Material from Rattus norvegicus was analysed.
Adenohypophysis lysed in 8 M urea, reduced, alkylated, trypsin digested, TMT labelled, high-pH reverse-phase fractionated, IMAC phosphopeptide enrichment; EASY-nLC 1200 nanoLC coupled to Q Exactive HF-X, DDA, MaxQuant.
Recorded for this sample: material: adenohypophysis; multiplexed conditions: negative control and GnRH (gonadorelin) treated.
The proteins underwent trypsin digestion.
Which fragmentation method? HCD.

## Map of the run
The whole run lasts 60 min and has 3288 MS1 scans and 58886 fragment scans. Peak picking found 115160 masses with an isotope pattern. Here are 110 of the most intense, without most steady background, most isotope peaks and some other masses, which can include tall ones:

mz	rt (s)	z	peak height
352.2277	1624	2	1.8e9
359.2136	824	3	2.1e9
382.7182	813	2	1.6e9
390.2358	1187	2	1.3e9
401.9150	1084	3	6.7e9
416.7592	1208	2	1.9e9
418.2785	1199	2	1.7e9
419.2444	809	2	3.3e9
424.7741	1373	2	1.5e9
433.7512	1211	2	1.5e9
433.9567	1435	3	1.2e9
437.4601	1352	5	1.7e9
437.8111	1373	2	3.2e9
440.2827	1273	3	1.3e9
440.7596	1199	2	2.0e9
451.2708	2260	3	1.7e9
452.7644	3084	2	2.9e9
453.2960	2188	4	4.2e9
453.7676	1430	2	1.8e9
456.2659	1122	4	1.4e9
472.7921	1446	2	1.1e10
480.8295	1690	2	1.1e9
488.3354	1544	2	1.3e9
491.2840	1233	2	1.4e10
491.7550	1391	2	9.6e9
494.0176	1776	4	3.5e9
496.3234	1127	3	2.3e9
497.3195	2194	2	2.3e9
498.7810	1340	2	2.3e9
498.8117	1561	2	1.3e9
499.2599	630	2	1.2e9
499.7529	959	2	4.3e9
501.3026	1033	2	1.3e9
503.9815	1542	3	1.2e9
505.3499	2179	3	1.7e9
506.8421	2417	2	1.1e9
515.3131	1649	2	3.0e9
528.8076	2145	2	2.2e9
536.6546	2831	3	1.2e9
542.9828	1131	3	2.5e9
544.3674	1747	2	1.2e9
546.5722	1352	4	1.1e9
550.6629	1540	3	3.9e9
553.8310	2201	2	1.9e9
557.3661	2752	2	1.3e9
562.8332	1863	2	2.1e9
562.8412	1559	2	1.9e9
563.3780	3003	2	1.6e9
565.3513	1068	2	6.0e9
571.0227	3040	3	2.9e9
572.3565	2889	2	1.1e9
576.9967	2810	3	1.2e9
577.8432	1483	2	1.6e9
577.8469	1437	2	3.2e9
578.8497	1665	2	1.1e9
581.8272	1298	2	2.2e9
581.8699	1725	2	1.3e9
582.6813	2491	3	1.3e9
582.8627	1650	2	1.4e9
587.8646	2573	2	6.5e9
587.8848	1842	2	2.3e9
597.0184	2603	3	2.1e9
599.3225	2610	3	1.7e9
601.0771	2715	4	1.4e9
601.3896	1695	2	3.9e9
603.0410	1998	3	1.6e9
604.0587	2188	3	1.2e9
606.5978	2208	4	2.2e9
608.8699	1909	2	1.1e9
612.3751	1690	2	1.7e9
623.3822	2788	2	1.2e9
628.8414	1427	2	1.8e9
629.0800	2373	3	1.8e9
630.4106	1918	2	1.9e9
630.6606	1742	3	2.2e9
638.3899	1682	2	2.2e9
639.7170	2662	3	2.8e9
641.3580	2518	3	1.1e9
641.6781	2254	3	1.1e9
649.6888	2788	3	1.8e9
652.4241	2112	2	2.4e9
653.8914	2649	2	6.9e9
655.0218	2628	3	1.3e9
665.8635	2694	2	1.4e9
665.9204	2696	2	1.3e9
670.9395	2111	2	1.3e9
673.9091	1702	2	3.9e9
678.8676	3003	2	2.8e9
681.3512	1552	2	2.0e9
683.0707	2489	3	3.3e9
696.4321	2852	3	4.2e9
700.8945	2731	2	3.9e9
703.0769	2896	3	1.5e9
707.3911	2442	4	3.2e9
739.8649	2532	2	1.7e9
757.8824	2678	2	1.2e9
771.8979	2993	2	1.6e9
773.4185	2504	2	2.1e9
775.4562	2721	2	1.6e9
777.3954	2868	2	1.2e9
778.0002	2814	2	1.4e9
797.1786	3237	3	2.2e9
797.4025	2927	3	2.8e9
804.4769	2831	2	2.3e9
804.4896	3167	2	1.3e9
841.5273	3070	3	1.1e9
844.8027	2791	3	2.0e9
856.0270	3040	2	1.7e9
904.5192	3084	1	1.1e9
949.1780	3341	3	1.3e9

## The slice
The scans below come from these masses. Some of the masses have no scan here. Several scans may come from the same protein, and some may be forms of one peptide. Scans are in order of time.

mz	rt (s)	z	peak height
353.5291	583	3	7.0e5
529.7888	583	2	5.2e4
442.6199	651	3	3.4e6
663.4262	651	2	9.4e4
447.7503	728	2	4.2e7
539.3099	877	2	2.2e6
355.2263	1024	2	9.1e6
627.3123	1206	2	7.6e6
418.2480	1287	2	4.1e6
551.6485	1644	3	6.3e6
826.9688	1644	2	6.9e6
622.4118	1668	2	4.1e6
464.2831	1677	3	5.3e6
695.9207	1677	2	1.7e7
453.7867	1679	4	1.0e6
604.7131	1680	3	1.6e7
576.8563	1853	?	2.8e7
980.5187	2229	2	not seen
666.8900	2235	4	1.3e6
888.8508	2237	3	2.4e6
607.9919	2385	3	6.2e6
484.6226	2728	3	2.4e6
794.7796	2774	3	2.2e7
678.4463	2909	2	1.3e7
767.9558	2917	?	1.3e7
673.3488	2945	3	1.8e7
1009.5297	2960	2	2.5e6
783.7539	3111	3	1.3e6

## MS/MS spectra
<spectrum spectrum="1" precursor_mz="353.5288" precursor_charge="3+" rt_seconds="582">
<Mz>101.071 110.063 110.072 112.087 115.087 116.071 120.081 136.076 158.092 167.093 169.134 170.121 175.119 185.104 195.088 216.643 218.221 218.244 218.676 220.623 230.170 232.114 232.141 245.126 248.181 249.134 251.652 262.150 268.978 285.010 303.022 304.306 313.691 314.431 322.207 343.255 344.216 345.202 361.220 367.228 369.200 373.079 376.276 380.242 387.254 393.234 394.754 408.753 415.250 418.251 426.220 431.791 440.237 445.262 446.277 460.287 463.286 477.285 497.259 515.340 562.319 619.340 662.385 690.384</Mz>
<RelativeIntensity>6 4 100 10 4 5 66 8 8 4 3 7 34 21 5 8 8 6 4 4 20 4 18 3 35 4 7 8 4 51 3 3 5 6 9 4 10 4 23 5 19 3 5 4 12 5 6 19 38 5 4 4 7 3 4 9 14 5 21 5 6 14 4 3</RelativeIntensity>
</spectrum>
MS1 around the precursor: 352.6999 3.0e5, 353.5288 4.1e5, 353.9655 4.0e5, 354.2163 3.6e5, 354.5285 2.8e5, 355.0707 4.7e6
Interpreted peaks:
immonium H 110.07
immonium R-17 112.09
immonium F 120.08
y1-17 158.09
int(HG-28) 167.09
y1 175.12
y3^2+ 185.10
int(HG) 195.09
y4^2+ 220.62
cleaved tag 230.17
y2 232.14
y5^2+ 249.13
b2 344.22
y3 369.20
a3 387.25
b3 415.25
y4 440.24
y5 497.26
b4 562.32
b5 619.34
a6 662.39
b6 690.38
Sequence: (+229.16)-GGAFGAHGR, probability 99%

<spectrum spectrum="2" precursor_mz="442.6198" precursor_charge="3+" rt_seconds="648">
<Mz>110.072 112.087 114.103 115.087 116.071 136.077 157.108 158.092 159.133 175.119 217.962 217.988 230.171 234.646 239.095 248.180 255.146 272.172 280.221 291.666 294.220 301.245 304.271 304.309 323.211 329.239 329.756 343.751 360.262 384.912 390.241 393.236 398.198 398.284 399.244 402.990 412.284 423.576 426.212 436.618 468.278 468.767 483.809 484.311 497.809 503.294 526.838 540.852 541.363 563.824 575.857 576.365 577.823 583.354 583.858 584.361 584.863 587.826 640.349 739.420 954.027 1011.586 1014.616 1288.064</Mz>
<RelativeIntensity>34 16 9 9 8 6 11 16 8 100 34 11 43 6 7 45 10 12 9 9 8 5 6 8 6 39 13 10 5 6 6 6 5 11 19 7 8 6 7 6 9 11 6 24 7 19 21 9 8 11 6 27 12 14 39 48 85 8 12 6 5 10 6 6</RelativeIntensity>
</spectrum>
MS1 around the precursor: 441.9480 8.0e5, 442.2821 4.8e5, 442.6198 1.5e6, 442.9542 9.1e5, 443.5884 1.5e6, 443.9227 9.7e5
Interpreted peaks:
immonium H 110.07
immonium R-17 112.09
y1-18 157.11
y1-17 158.09
y1 175.12
cleaved tag 230.17
b1^2+ 294.22
b2^2+ 343.75
b3^2+ 412.28
prec-18^3+ 436.62
b5^2+ 484.31
y5 503.29
b6^2+ 540.85
b7^2+ 576.37
y6 640.35
y7 739.42
Sequence: (+229.16)-K(+229.16)VHGSLAR, probability 99%

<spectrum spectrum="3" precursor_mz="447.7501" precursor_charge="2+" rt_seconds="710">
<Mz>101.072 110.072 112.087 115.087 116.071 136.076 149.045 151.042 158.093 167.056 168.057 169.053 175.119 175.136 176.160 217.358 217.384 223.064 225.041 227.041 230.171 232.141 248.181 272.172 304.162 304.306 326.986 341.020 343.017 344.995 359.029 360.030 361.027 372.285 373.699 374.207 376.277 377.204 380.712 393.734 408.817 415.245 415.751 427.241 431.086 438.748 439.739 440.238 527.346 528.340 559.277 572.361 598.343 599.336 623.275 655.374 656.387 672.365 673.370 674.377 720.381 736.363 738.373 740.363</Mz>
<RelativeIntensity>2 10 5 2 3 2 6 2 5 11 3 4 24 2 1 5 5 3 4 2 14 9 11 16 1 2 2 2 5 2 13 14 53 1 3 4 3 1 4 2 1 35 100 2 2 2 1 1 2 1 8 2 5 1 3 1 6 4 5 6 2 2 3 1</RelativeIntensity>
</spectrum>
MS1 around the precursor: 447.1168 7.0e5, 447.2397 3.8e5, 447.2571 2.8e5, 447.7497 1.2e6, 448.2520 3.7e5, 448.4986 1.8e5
Interpreted peaks: none made
Sequence: unidentified

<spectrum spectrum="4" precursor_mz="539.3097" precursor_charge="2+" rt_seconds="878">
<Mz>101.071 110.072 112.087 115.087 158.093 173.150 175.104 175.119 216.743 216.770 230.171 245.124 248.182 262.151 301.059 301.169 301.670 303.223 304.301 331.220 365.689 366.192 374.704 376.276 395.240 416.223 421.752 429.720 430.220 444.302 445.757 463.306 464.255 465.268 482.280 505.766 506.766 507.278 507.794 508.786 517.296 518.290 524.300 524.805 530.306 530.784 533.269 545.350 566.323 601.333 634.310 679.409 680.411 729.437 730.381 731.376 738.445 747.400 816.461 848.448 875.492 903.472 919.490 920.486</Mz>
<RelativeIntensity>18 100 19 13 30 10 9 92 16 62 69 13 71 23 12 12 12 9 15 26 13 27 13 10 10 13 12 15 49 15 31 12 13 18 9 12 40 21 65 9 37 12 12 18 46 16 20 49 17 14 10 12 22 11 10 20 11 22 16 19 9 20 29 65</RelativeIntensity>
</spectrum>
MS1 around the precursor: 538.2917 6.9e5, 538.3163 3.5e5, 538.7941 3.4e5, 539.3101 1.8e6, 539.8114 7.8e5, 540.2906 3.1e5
Interpreted peaks: none made
Sequence: unidentified

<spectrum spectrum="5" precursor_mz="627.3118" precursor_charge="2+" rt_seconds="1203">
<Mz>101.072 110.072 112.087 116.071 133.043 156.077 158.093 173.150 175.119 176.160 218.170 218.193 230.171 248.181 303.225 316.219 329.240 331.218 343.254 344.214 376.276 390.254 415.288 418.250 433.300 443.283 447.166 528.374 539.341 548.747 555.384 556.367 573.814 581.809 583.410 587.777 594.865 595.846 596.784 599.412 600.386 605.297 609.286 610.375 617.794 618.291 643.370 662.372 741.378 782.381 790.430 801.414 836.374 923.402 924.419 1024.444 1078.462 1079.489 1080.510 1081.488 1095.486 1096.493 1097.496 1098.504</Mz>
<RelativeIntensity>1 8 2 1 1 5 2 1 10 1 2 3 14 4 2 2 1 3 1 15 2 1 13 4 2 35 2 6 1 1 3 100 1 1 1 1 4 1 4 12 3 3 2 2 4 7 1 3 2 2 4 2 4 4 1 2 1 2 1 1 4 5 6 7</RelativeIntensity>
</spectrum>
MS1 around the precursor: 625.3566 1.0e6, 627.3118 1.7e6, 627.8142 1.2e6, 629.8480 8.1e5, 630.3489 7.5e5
Interpreted peaks:
immonium Q 101.07
immonium R-17 112.09
immonium C(cam) 133.04
y1-17 158.09
y1 175.12
cleaved tag 230.17
a1 303.23
b1 331.22
a2 390.25
b2 418.25
y3-17 447.17
b4 662.37
b5 790.43
y6 836.37
y7 923.40
Sequence: (+229.16)-TSPFQC(+57.02)ER, probability 90%

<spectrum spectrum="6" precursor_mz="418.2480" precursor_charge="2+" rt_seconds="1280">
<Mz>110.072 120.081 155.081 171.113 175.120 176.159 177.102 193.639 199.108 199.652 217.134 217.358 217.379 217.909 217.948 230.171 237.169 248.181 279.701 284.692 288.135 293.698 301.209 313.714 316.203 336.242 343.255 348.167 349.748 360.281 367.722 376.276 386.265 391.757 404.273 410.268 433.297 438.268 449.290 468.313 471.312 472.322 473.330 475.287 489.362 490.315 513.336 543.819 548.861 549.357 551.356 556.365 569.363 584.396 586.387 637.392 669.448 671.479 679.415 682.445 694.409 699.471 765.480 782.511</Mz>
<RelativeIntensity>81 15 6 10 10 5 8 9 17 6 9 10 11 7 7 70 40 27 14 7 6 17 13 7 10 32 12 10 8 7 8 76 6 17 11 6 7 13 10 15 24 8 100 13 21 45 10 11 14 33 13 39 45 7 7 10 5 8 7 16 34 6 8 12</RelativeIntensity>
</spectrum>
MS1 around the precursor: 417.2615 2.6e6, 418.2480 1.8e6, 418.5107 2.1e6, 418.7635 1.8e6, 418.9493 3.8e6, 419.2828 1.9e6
Interpreted peaks: none made
Sequence: no peptide assigned

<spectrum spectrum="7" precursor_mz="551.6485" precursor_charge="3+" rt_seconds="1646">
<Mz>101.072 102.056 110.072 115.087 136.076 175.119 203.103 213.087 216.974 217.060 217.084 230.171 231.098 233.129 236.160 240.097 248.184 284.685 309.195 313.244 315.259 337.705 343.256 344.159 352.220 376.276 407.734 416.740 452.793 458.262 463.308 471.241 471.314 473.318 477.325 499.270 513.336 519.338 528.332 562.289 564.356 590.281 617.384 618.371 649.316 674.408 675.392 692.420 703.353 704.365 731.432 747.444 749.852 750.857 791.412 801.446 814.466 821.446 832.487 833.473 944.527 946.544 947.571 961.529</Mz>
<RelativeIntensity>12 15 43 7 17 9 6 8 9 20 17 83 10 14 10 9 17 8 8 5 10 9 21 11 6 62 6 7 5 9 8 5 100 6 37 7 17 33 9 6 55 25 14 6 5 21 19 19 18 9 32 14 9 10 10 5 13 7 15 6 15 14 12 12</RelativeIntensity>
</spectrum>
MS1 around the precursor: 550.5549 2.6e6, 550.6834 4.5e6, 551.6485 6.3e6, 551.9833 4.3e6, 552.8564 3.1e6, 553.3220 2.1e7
Interpreted peaks:
immonium Q 101.07
immonium E 102.06
immonium Y 136.08
int(TE-28) 203.10
int(TE-18) 213.09
cleaved tag 230.17
int(TE) 231.10
a1 315.26
y4-18^2+ 337.71
b1 343.26
y1 376.28
b2 471.31
y2 477.33
y3 564.36
y4-18 674.41
y4-17 675.39
y4 692.42
b4 731.43
b5-18 814.47
b5 832.49
b6 961.53
Sequence: (+229.16)-IQPYTEQSTK(+229.16), probability 99%

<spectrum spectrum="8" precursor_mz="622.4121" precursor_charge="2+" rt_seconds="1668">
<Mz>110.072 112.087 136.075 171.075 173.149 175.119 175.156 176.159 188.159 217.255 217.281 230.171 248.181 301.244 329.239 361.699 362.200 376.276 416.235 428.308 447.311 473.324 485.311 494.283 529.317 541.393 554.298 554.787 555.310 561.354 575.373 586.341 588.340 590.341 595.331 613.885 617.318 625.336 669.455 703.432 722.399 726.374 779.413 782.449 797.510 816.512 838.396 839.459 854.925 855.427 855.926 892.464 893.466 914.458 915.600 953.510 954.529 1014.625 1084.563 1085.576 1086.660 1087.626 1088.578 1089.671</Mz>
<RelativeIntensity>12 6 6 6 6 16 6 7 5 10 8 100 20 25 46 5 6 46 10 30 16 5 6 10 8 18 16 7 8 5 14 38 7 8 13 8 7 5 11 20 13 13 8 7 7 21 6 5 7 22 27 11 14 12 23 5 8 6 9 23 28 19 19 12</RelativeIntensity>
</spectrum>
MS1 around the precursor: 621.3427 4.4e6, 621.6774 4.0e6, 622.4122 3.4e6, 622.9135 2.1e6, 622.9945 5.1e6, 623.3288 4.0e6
Interpreted peaks:
cleaved tag 230.17
a1 301.24
b1 329.24
y1 376.28
b2 428.31
y2 447.31
b3 541.39
y3 575.37
b4 669.46
y4 703.43
b5 797.51
y5 816.51
Sequence: (+229.16)-VVIQQAK(+229.16), probability 99%

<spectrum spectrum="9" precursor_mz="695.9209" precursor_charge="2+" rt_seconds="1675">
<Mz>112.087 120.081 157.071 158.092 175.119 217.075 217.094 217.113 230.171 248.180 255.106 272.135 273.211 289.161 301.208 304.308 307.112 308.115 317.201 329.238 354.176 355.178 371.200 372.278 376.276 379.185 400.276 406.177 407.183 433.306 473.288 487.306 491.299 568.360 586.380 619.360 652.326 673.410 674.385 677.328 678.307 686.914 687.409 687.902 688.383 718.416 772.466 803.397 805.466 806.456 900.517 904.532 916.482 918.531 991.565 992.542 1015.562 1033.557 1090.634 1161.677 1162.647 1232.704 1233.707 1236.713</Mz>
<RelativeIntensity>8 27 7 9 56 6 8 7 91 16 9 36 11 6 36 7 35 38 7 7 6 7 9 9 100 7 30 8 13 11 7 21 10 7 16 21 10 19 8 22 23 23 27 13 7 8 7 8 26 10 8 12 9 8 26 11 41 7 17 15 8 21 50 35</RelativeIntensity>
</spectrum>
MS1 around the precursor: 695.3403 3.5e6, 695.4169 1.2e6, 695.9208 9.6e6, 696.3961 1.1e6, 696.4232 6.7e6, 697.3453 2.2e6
Interpreted peaks:
cleaved tag 230.17
a1 273.21
b1 301.21
a2 372.28
y1 376.28
b2 400.28
y2-18 473.29
b3 487.31
y2 491.30
b4-18 568.36
b4 586.38
y3 619.36
b5 673.41
prec-18^2+ 686.91
prec-17^2+ 687.41
y5 805.47
y6 904.53
y7 991.57
b8 1015.56
y8 1090.63
Sequence: (+229.16)-AVSVSVQDK(+229.16), probability 99%

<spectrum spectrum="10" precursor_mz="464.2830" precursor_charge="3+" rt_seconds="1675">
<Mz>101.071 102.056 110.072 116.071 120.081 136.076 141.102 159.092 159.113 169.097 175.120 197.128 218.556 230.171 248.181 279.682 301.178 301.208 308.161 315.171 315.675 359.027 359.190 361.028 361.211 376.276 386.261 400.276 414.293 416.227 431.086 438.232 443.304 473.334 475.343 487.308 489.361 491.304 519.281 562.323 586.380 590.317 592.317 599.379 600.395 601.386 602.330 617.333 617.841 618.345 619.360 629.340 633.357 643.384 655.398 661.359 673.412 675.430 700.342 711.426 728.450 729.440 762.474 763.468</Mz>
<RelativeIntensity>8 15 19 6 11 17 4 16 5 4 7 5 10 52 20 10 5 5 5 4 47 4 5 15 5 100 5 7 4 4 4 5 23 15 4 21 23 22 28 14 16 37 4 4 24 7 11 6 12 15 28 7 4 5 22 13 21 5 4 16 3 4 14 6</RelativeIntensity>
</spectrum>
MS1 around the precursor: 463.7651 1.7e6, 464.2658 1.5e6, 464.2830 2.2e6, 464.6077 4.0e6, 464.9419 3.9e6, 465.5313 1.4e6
The same neutral mass as scan 9, in a different charge state and at about the same time. Recurring here: scan 9's b1, b2, b3, b4, b5, y1, y2 and y3.
Interpreted peaks:
immonium Q 101.07
cleaved tag 230.17
y3-18^2+ 301.18
b1 301.21
y1 376.28
b2 400.28
b3 487.31
y2 491.30
b4 586.38
y3-17 602.33
y3 619.36
b5-18 655.40
b5 673.41
Sequence: (+229.16)-AVSVSVQDK(+229.16), probability 99%

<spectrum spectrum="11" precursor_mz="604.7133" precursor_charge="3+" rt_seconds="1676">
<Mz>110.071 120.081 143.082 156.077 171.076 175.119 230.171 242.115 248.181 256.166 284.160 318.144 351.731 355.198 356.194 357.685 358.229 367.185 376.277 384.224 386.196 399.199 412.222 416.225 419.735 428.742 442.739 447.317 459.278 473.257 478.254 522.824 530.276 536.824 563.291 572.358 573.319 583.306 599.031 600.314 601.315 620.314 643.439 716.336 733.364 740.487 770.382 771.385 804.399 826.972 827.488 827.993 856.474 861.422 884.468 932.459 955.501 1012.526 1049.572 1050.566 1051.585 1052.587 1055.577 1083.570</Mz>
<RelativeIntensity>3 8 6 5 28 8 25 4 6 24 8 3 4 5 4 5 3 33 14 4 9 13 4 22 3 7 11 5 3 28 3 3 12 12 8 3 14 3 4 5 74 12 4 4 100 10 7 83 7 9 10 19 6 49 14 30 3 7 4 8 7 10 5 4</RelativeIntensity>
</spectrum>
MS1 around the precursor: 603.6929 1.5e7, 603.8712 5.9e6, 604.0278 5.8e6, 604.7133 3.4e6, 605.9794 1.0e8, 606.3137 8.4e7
Interpreted peaks:
cleaved tag 230.17
y1 376.28
y2 447.32
b5^2+ 536.82
prec-17^3+ 599.03
y4 643.44
y5 740.49
Sequence: (+229.16)-EEINK(+229.16)PPVAK(+229.16), probability 90%

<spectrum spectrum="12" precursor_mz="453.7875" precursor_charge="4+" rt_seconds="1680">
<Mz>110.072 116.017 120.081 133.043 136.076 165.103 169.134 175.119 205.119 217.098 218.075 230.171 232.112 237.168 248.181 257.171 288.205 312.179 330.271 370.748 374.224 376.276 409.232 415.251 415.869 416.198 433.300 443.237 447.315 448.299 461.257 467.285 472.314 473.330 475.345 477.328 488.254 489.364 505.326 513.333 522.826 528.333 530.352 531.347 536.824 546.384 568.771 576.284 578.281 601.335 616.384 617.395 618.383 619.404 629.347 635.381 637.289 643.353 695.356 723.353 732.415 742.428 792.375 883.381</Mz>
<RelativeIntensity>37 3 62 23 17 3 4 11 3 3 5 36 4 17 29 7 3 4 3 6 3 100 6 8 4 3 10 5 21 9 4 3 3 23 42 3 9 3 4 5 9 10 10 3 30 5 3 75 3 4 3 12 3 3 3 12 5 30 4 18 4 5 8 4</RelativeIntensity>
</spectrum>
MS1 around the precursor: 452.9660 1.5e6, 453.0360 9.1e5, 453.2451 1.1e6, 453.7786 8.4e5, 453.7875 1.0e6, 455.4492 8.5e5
The same neutral mass as scan 11, in a different charge state and at about the same time. Shared peaks include scan 11's b5^2+, y1 and y2.
Interpreted peaks:
cleaved tag 230.17
y5^2+ 370.75
y1 376.28
y2 447.32
b2 488.25
b5^2+ 536.82
y3 546.38
b3 601.34
Sequence: (+229.16)-EEINK(+229.16)PPVAK(+229.16), probability 99%
Probable second peptide in the scan: (+229.16)-GSSDFC(+57.02)VK(+229.16) (3+), giving b2 374.22, b3 461.26, y2 475.35, b4 576.28, b5 723.35, b6 883.38

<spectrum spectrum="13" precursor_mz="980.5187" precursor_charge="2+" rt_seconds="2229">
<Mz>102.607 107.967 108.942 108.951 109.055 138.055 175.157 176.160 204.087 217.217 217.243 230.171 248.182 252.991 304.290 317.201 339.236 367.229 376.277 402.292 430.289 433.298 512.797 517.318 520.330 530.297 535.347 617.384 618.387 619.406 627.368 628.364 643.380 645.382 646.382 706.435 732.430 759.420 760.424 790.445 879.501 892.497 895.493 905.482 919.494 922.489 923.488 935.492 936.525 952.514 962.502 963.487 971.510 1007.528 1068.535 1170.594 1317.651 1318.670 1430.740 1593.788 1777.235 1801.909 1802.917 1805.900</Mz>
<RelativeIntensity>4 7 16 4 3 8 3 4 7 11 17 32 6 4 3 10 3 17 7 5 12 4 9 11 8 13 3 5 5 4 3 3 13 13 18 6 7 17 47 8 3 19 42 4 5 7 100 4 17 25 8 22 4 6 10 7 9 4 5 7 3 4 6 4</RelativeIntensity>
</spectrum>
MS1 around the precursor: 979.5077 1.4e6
Interpreted peaks:
cleaved tag 230.17
a1 339.24
b1 367.23
y1 376.28
y2 433.30
y3 520.33
b2 530.30
y4 619.41
b3 643.38
y5 706.44
b4 790.45
y7 892.50
b5-18 935.49
prec-18^2+ 971.51
y8 1007.53
b6 1068.54
y9 1170.59
y10 1317.65
y11 1430.74
y12 1593.79
Sequence: (+229.16)-HYLFYDGESVSGK(+229.16), probability 99%

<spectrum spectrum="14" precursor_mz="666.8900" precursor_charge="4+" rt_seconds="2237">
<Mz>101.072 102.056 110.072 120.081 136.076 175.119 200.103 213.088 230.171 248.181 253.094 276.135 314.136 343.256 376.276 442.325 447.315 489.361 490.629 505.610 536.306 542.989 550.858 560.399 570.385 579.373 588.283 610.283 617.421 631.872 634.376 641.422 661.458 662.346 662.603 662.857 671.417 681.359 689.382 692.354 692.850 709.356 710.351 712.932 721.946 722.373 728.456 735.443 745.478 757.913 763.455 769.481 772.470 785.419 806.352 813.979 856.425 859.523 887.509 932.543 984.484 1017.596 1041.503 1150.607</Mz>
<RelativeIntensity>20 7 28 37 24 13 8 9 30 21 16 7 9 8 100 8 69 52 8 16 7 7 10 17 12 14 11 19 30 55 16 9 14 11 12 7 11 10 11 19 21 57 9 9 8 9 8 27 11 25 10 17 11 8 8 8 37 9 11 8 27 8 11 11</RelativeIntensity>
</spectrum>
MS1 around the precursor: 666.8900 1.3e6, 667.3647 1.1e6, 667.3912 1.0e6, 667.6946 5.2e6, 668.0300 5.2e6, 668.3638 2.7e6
Interpreted peaks:
immonium E 102.06
cleaved tag 230.17
y1 376.28
y2 447.32
b6^2+ 550.86
y3 560.40
b7^2+ 579.37
y4 661.46
b9^2+ 671.42
b10-18^2+ 712.93
b10^2+ 721.95
b11-18^2+ 763.46
b11^2+ 772.47
b12-18^2+ 813.98
b13^2+ 887.51
Sequence: (+229.16)-K(+229.16)EITGIGPSTTTETETIAK(+229.16), probability 99%
Probable second peptide in the scan: (+229.16)-YGC(+57.02)VFQGTNQQIK(+229.16) (3+), giving y2 489.36, y3 617.42, b4 709.36, y4 745.48, b5 856.43, y5 859.52, b6 984.48, y7 1017.60, b7 1041.50

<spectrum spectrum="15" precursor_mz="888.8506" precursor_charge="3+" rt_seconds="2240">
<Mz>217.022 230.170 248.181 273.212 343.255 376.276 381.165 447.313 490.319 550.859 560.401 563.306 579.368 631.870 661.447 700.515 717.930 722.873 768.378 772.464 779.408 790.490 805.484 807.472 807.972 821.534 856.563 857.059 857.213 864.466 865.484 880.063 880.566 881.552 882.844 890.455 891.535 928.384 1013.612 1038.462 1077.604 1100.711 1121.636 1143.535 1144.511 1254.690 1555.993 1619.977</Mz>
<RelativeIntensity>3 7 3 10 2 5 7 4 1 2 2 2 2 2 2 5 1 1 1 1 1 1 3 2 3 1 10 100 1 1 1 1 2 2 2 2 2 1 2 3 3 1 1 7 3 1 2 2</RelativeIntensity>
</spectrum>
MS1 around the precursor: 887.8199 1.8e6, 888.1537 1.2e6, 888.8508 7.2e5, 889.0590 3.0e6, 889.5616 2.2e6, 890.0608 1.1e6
Same neutral mass as scan 14, at another charge and at about the same time. Recurring here: that scan's b6^2+, b7^2+, b11^2+, y1, y2, y3 and y4.
Interpreted peaks:
cleaved tag 230.17
y1 376.28
y2 447.31
b6^2+ 550.86
y3 560.40
b7^2+ 579.37
y4 661.45
b11^2+ 772.46
y5 790.49
prec-18^3+ 882.84
y6 891.54
b6 1100.71
y8 1121.64
Sequence: (+229.16)-K(+229.16)EITGIGPSTTTETETIAK(+229.16), probability 90%

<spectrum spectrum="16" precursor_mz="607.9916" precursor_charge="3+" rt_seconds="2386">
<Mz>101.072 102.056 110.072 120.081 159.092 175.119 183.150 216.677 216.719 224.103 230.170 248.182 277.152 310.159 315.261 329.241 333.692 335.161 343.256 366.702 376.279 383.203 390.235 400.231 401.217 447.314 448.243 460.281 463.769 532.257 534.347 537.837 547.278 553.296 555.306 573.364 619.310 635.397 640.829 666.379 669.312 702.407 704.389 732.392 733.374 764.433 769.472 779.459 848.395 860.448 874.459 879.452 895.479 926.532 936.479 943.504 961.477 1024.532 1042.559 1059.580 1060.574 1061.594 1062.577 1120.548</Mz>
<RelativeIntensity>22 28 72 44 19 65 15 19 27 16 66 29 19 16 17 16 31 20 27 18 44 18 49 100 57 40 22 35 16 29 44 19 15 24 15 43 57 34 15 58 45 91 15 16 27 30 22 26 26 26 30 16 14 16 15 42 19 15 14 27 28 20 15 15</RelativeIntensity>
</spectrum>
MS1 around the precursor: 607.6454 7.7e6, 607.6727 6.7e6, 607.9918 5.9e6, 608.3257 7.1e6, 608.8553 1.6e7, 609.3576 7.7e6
Interpreted peaks:
immonium E 102.06
immonium H 110.07
y1 175.12
cleaved tag 230.17
b1 329.24
y5^2+ 335.16
y3-18 383.20
y3 401.22
b2 460.28
y4 532.26
b3 573.36
y5 669.31
b4 702.41
y7 879.45
y8 936.48
b7 943.50
y10 1120.55
Sequence: (+229.16)-VMIEPSGPIHMPER, probability 99%
Probable second peptide in the scan: (+229.16)-EHGLIFMETSAK(+229.16) (3+), giving y1 376.28, y2 447.31, y3 534.35, b3 553.30, y4 635.40, b4 666.38, y5 764.43, b5 779.46, y6 895.48, b6 926.53

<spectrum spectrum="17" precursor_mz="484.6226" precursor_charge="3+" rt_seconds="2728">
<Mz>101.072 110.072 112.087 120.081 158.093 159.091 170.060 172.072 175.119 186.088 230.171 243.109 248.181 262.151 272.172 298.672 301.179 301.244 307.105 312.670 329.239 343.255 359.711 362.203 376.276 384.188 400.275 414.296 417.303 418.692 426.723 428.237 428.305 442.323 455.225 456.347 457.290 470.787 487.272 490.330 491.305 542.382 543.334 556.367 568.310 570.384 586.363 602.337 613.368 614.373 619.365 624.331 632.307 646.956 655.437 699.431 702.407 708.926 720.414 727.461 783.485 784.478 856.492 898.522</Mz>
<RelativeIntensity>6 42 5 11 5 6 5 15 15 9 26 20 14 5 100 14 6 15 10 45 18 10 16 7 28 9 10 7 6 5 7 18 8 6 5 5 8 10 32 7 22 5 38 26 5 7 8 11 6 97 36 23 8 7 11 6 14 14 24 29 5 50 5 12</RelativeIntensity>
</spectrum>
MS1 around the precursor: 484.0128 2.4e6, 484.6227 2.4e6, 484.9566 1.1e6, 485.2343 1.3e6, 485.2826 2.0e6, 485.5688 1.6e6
Interpreted peaks:
immonium Q 101.07
immonium F 120.08
cleaved tag 230.17
y3-18^2+ 301.18
b1 343.26
y1 376.28
y2 491.31
y3-17 602.34
b3 619.37
b4-18 702.41
b4 720.41
Sequence: (+229.16)-IFETLQDK(+229.16), probability 99%

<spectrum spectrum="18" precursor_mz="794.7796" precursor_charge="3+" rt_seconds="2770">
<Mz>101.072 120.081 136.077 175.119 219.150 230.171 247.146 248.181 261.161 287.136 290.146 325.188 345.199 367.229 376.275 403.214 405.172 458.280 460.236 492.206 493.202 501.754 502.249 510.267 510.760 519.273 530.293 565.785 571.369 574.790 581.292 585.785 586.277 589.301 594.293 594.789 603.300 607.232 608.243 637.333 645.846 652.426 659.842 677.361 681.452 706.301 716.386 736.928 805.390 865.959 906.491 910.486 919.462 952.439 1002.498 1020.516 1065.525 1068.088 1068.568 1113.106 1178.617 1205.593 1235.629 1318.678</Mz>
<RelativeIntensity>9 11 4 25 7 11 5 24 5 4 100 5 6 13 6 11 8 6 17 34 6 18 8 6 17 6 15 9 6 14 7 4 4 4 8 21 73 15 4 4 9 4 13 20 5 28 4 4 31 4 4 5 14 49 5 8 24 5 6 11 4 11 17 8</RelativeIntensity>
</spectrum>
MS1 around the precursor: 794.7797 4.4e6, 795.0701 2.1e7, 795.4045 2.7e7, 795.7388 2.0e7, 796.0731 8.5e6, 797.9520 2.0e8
Interpreted peaks: none made
Sequence: not identified

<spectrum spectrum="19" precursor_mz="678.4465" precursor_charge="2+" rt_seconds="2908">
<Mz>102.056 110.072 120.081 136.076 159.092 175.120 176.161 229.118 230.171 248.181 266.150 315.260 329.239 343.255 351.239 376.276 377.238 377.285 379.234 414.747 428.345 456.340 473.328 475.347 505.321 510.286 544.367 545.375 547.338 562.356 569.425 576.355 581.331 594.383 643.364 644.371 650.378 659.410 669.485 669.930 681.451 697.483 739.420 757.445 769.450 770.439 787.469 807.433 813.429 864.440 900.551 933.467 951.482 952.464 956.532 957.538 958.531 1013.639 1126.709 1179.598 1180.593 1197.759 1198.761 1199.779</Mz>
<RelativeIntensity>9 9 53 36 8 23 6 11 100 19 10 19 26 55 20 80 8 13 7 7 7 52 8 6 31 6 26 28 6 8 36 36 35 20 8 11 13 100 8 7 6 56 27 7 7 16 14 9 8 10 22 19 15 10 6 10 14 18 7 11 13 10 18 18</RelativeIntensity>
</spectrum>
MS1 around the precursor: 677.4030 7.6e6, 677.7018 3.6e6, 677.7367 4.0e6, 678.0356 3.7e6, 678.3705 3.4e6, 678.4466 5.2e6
Interpreted peaks:
immonium W 159.09
cleaved tag 230.17
a1 315.26
b1 343.26
y1 376.28
a2 428.35
b2 456.34
y2 562.36
b3 569.43
y3 659.41
a4 669.49
prec-17^2+ 669.93
b4 697.48
y4-17 770.44
y4 787.47
y5 900.55
y6 1013.64
Sequence: (+229.16)-LILQPWK(+229.16), probability 99%
Probable second peptide in the scan: (+229.16)-FGFPEGSVELYAEK(+229.16) (3+), giving y2 505.32, y3 576.36, b3 581.33, y4 739.42, b7 951.48, b9 1179.60

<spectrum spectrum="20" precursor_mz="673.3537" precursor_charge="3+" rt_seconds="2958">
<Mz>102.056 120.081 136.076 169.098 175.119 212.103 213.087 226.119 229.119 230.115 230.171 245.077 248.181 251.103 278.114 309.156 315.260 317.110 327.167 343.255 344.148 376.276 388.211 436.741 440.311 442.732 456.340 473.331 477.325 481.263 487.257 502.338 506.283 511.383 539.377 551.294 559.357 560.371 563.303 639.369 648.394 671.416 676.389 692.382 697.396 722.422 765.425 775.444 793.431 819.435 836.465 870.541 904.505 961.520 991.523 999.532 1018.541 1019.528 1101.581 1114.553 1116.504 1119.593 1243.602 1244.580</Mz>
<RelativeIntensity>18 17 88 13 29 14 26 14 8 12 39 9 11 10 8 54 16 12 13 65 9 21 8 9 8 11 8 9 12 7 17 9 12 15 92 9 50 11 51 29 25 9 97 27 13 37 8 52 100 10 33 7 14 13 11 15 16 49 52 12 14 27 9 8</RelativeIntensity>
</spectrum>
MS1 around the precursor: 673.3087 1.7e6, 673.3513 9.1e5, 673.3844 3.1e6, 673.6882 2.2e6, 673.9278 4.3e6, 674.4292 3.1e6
Interpreted peaks:
immonium E 102.06
immonium F 120.08
immonium Y 136.08
y1 175.12
cleaved tag 230.17
int(VED) 344.15
y4 502.34
b2 506.28
y5 559.36
b3 563.30
a4 648.39
b4 676.39
y6 722.42
y7-17 819.44
y7 836.47
b6 904.51
y8 999.53
b7 1019.53
y9 1114.55
y10 1243.60
Sequence: (+229.16)-FEGIVEDYNYGTLLR, probability 99%

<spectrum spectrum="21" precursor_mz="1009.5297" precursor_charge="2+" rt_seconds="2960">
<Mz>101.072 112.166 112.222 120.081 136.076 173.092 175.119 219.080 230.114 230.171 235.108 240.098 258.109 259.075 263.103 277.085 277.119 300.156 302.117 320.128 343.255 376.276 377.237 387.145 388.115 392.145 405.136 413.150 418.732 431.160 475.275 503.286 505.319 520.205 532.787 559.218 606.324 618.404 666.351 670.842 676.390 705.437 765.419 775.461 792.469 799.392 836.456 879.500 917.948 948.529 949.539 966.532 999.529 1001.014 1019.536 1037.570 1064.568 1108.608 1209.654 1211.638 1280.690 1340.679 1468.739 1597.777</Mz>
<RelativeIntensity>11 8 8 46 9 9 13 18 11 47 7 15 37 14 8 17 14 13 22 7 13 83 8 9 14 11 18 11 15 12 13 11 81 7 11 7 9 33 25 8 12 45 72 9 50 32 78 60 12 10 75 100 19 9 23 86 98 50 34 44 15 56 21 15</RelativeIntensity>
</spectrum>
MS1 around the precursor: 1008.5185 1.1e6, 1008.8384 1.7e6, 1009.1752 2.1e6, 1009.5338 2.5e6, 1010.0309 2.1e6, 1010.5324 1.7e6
The same neutral mass as scan 20, in a different charge state and at about the same time. The peaks in common include scan 20's b4, b7, y1, y7 and y8.
Interpreted peaks:
immonium F 120.08
immonium Y 136.08
y1 175.12
cleaved tag 230.17
b1 377.24
y7^2+ 418.73
b4 676.39
b5 775.46
y7 836.46
y8 999.53
prec-17^2+ 1001.01
b7 1019.54
Sequence: (+229.16)-FEGIVEDYNYGTLLR, probability 90%
Probable second peptide in the scan: (+229.16)-LC(+57.02)YVALDFEQEM(+15.99)ATAASSSSLEK(+229.16) (3+), giving y1 376.28, b2 503.29, y2 505.32, y3 618.40, b3 666.35, y4 705.44, b4 765.42, y5 792.47, y6 879.50, b6 949.54, y7 966.53, y8 1037.57, b7 1064.57, y9 1108.61, y10 1209.65, b8 1211.64, y11 1280.69, b9 1340.68, b10 1468.74, b11 1597.78

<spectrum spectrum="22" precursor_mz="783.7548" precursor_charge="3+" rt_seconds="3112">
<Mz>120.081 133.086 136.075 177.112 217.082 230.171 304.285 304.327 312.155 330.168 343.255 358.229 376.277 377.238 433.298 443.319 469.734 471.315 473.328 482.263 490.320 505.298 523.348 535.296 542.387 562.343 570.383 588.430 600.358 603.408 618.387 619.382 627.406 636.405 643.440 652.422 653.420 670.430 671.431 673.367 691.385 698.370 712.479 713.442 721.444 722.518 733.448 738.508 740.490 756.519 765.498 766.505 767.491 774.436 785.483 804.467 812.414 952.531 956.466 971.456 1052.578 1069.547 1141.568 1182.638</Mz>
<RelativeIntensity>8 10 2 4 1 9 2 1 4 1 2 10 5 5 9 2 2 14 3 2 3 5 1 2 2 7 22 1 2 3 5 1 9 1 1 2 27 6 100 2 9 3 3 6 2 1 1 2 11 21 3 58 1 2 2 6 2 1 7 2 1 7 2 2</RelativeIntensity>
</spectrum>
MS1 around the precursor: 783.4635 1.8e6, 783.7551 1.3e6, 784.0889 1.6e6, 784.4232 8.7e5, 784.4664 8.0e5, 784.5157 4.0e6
Interpreted peaks:
immonium F 120.08
immonium Y 136.08
cleaved tag 230.17
y1 376.28
y2 433.30
y3 562.34
y4-18 673.37
y4 691.39
b4 698.37
y5 804.47
b5 812.41
b7 956.47
y7 1052.58
b8 1069.55
b9 1182.64
Sequence: (+229.16)-ASFYNSGLLDTFIEEGK(+229.16), probability 99%

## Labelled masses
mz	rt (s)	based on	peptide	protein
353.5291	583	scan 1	(+229.16)-GGAFGAHGR	Rbm3
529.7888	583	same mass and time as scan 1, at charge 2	(+229.16)-GGAFGAHGR	Rbm3
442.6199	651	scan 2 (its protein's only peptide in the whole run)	(+229.16)-K(+229.16)VHGSLAR	Fau (rests on one peptide)
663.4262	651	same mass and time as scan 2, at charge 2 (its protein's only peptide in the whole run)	(+229.16)-K(+229.16)VHGSLAR	Fau (rests on one peptide)
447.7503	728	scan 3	not assigned	-
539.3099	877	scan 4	not assigned	-
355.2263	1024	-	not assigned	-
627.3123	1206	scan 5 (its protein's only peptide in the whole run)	(+229.16)-TSPFQC(+57.02)ER	Fbln7 (rests on one peptide)
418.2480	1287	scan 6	not assigned	-
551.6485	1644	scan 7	(+229.16)-IQPYTEQSTK(+229.16)	KIAA0319 like (A0A8I6APE1)
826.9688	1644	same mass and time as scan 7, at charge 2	(+229.16)-IQPYTEQSTK(+229.16)	KIAA0319 like (A0A8I6APE1)
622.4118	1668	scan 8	(+229.16)-VVIQQAK(+229.16)	KIAA0319 like (A0A8I6APE1)
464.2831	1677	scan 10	(+229.16)-AVSVSVQDK(+229.16)	RGD1562502 protein (B2RYV5)
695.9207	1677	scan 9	(+229.16)-AVSVSVQDK(+229.16)	RGD1562502 protein (B2RYV5)
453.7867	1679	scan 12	(+229.16)-EEINK(+229.16)PPVAK(+229.16)	KIAA0319 like (A0A8I6APE1)
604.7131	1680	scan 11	(+229.16)-EEINK(+229.16)PPVAK(+229.16)	KIAA0319 like (A0A8I6APE1)
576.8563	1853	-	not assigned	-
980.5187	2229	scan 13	(+229.16)-HYLFYDGESVSGK(+229.16)	Vps26a
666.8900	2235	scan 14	(+229.16)-K(+229.16)EITGIGPSTTTETETIAK(+229.16)	Vps26a
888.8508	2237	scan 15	(+229.16)-K(+229.16)EITGIGPSTTTETETIAK(+229.16)	Vps26a
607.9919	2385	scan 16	(+229.16)-VMIEPSGPIHMPER	Npnt
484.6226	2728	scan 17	(+229.16)-IFETLQDK(+229.16)	Tfip11
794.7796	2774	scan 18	not assigned	-
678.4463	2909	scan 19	(+229.16)-LILQPWK(+229.16)	Tfip11
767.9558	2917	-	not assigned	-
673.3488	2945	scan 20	(+229.16)-FEGIVEDYNYGTLLR	RGD1562502 protein (B2RYV5)
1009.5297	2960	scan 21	(+229.16)-FEGIVEDYNYGTLLR	RGD1562502 protein (B2RYV5)
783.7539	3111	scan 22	(+229.16)-ASFYNSGLLDTFIEEGK(+229.16)	Ugp2

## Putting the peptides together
- Scans 7, 8, 11 and 12: 3 peptides of KIAA0319 like (Kiaa0319l, A0A8I6APE1). These scans cover residues 276-282, 764-773 and 908-917 of its 1126 residues.
- Scans 9, 10, 20 and 21: 2 peptides of RGD1562502 protein (RGD1562502, B2RYV5). These scans cover residues 108-122 and 157-165 of its 194 residues.
- Scans 13, 14 and 15: 2 peptides of Vacuolar protein sorting-associated protein 26A (Vps26a, Q6AY86). These scans cover residues 39-51 and 214-232 of its 327 residues.
- Scans 17 and 19: 2 peptides of Tuftelin-interacting protein 11 (Tfip11, Q5U2Y6). These scans cover residues 403-410 and 590-596 of its 837 residues.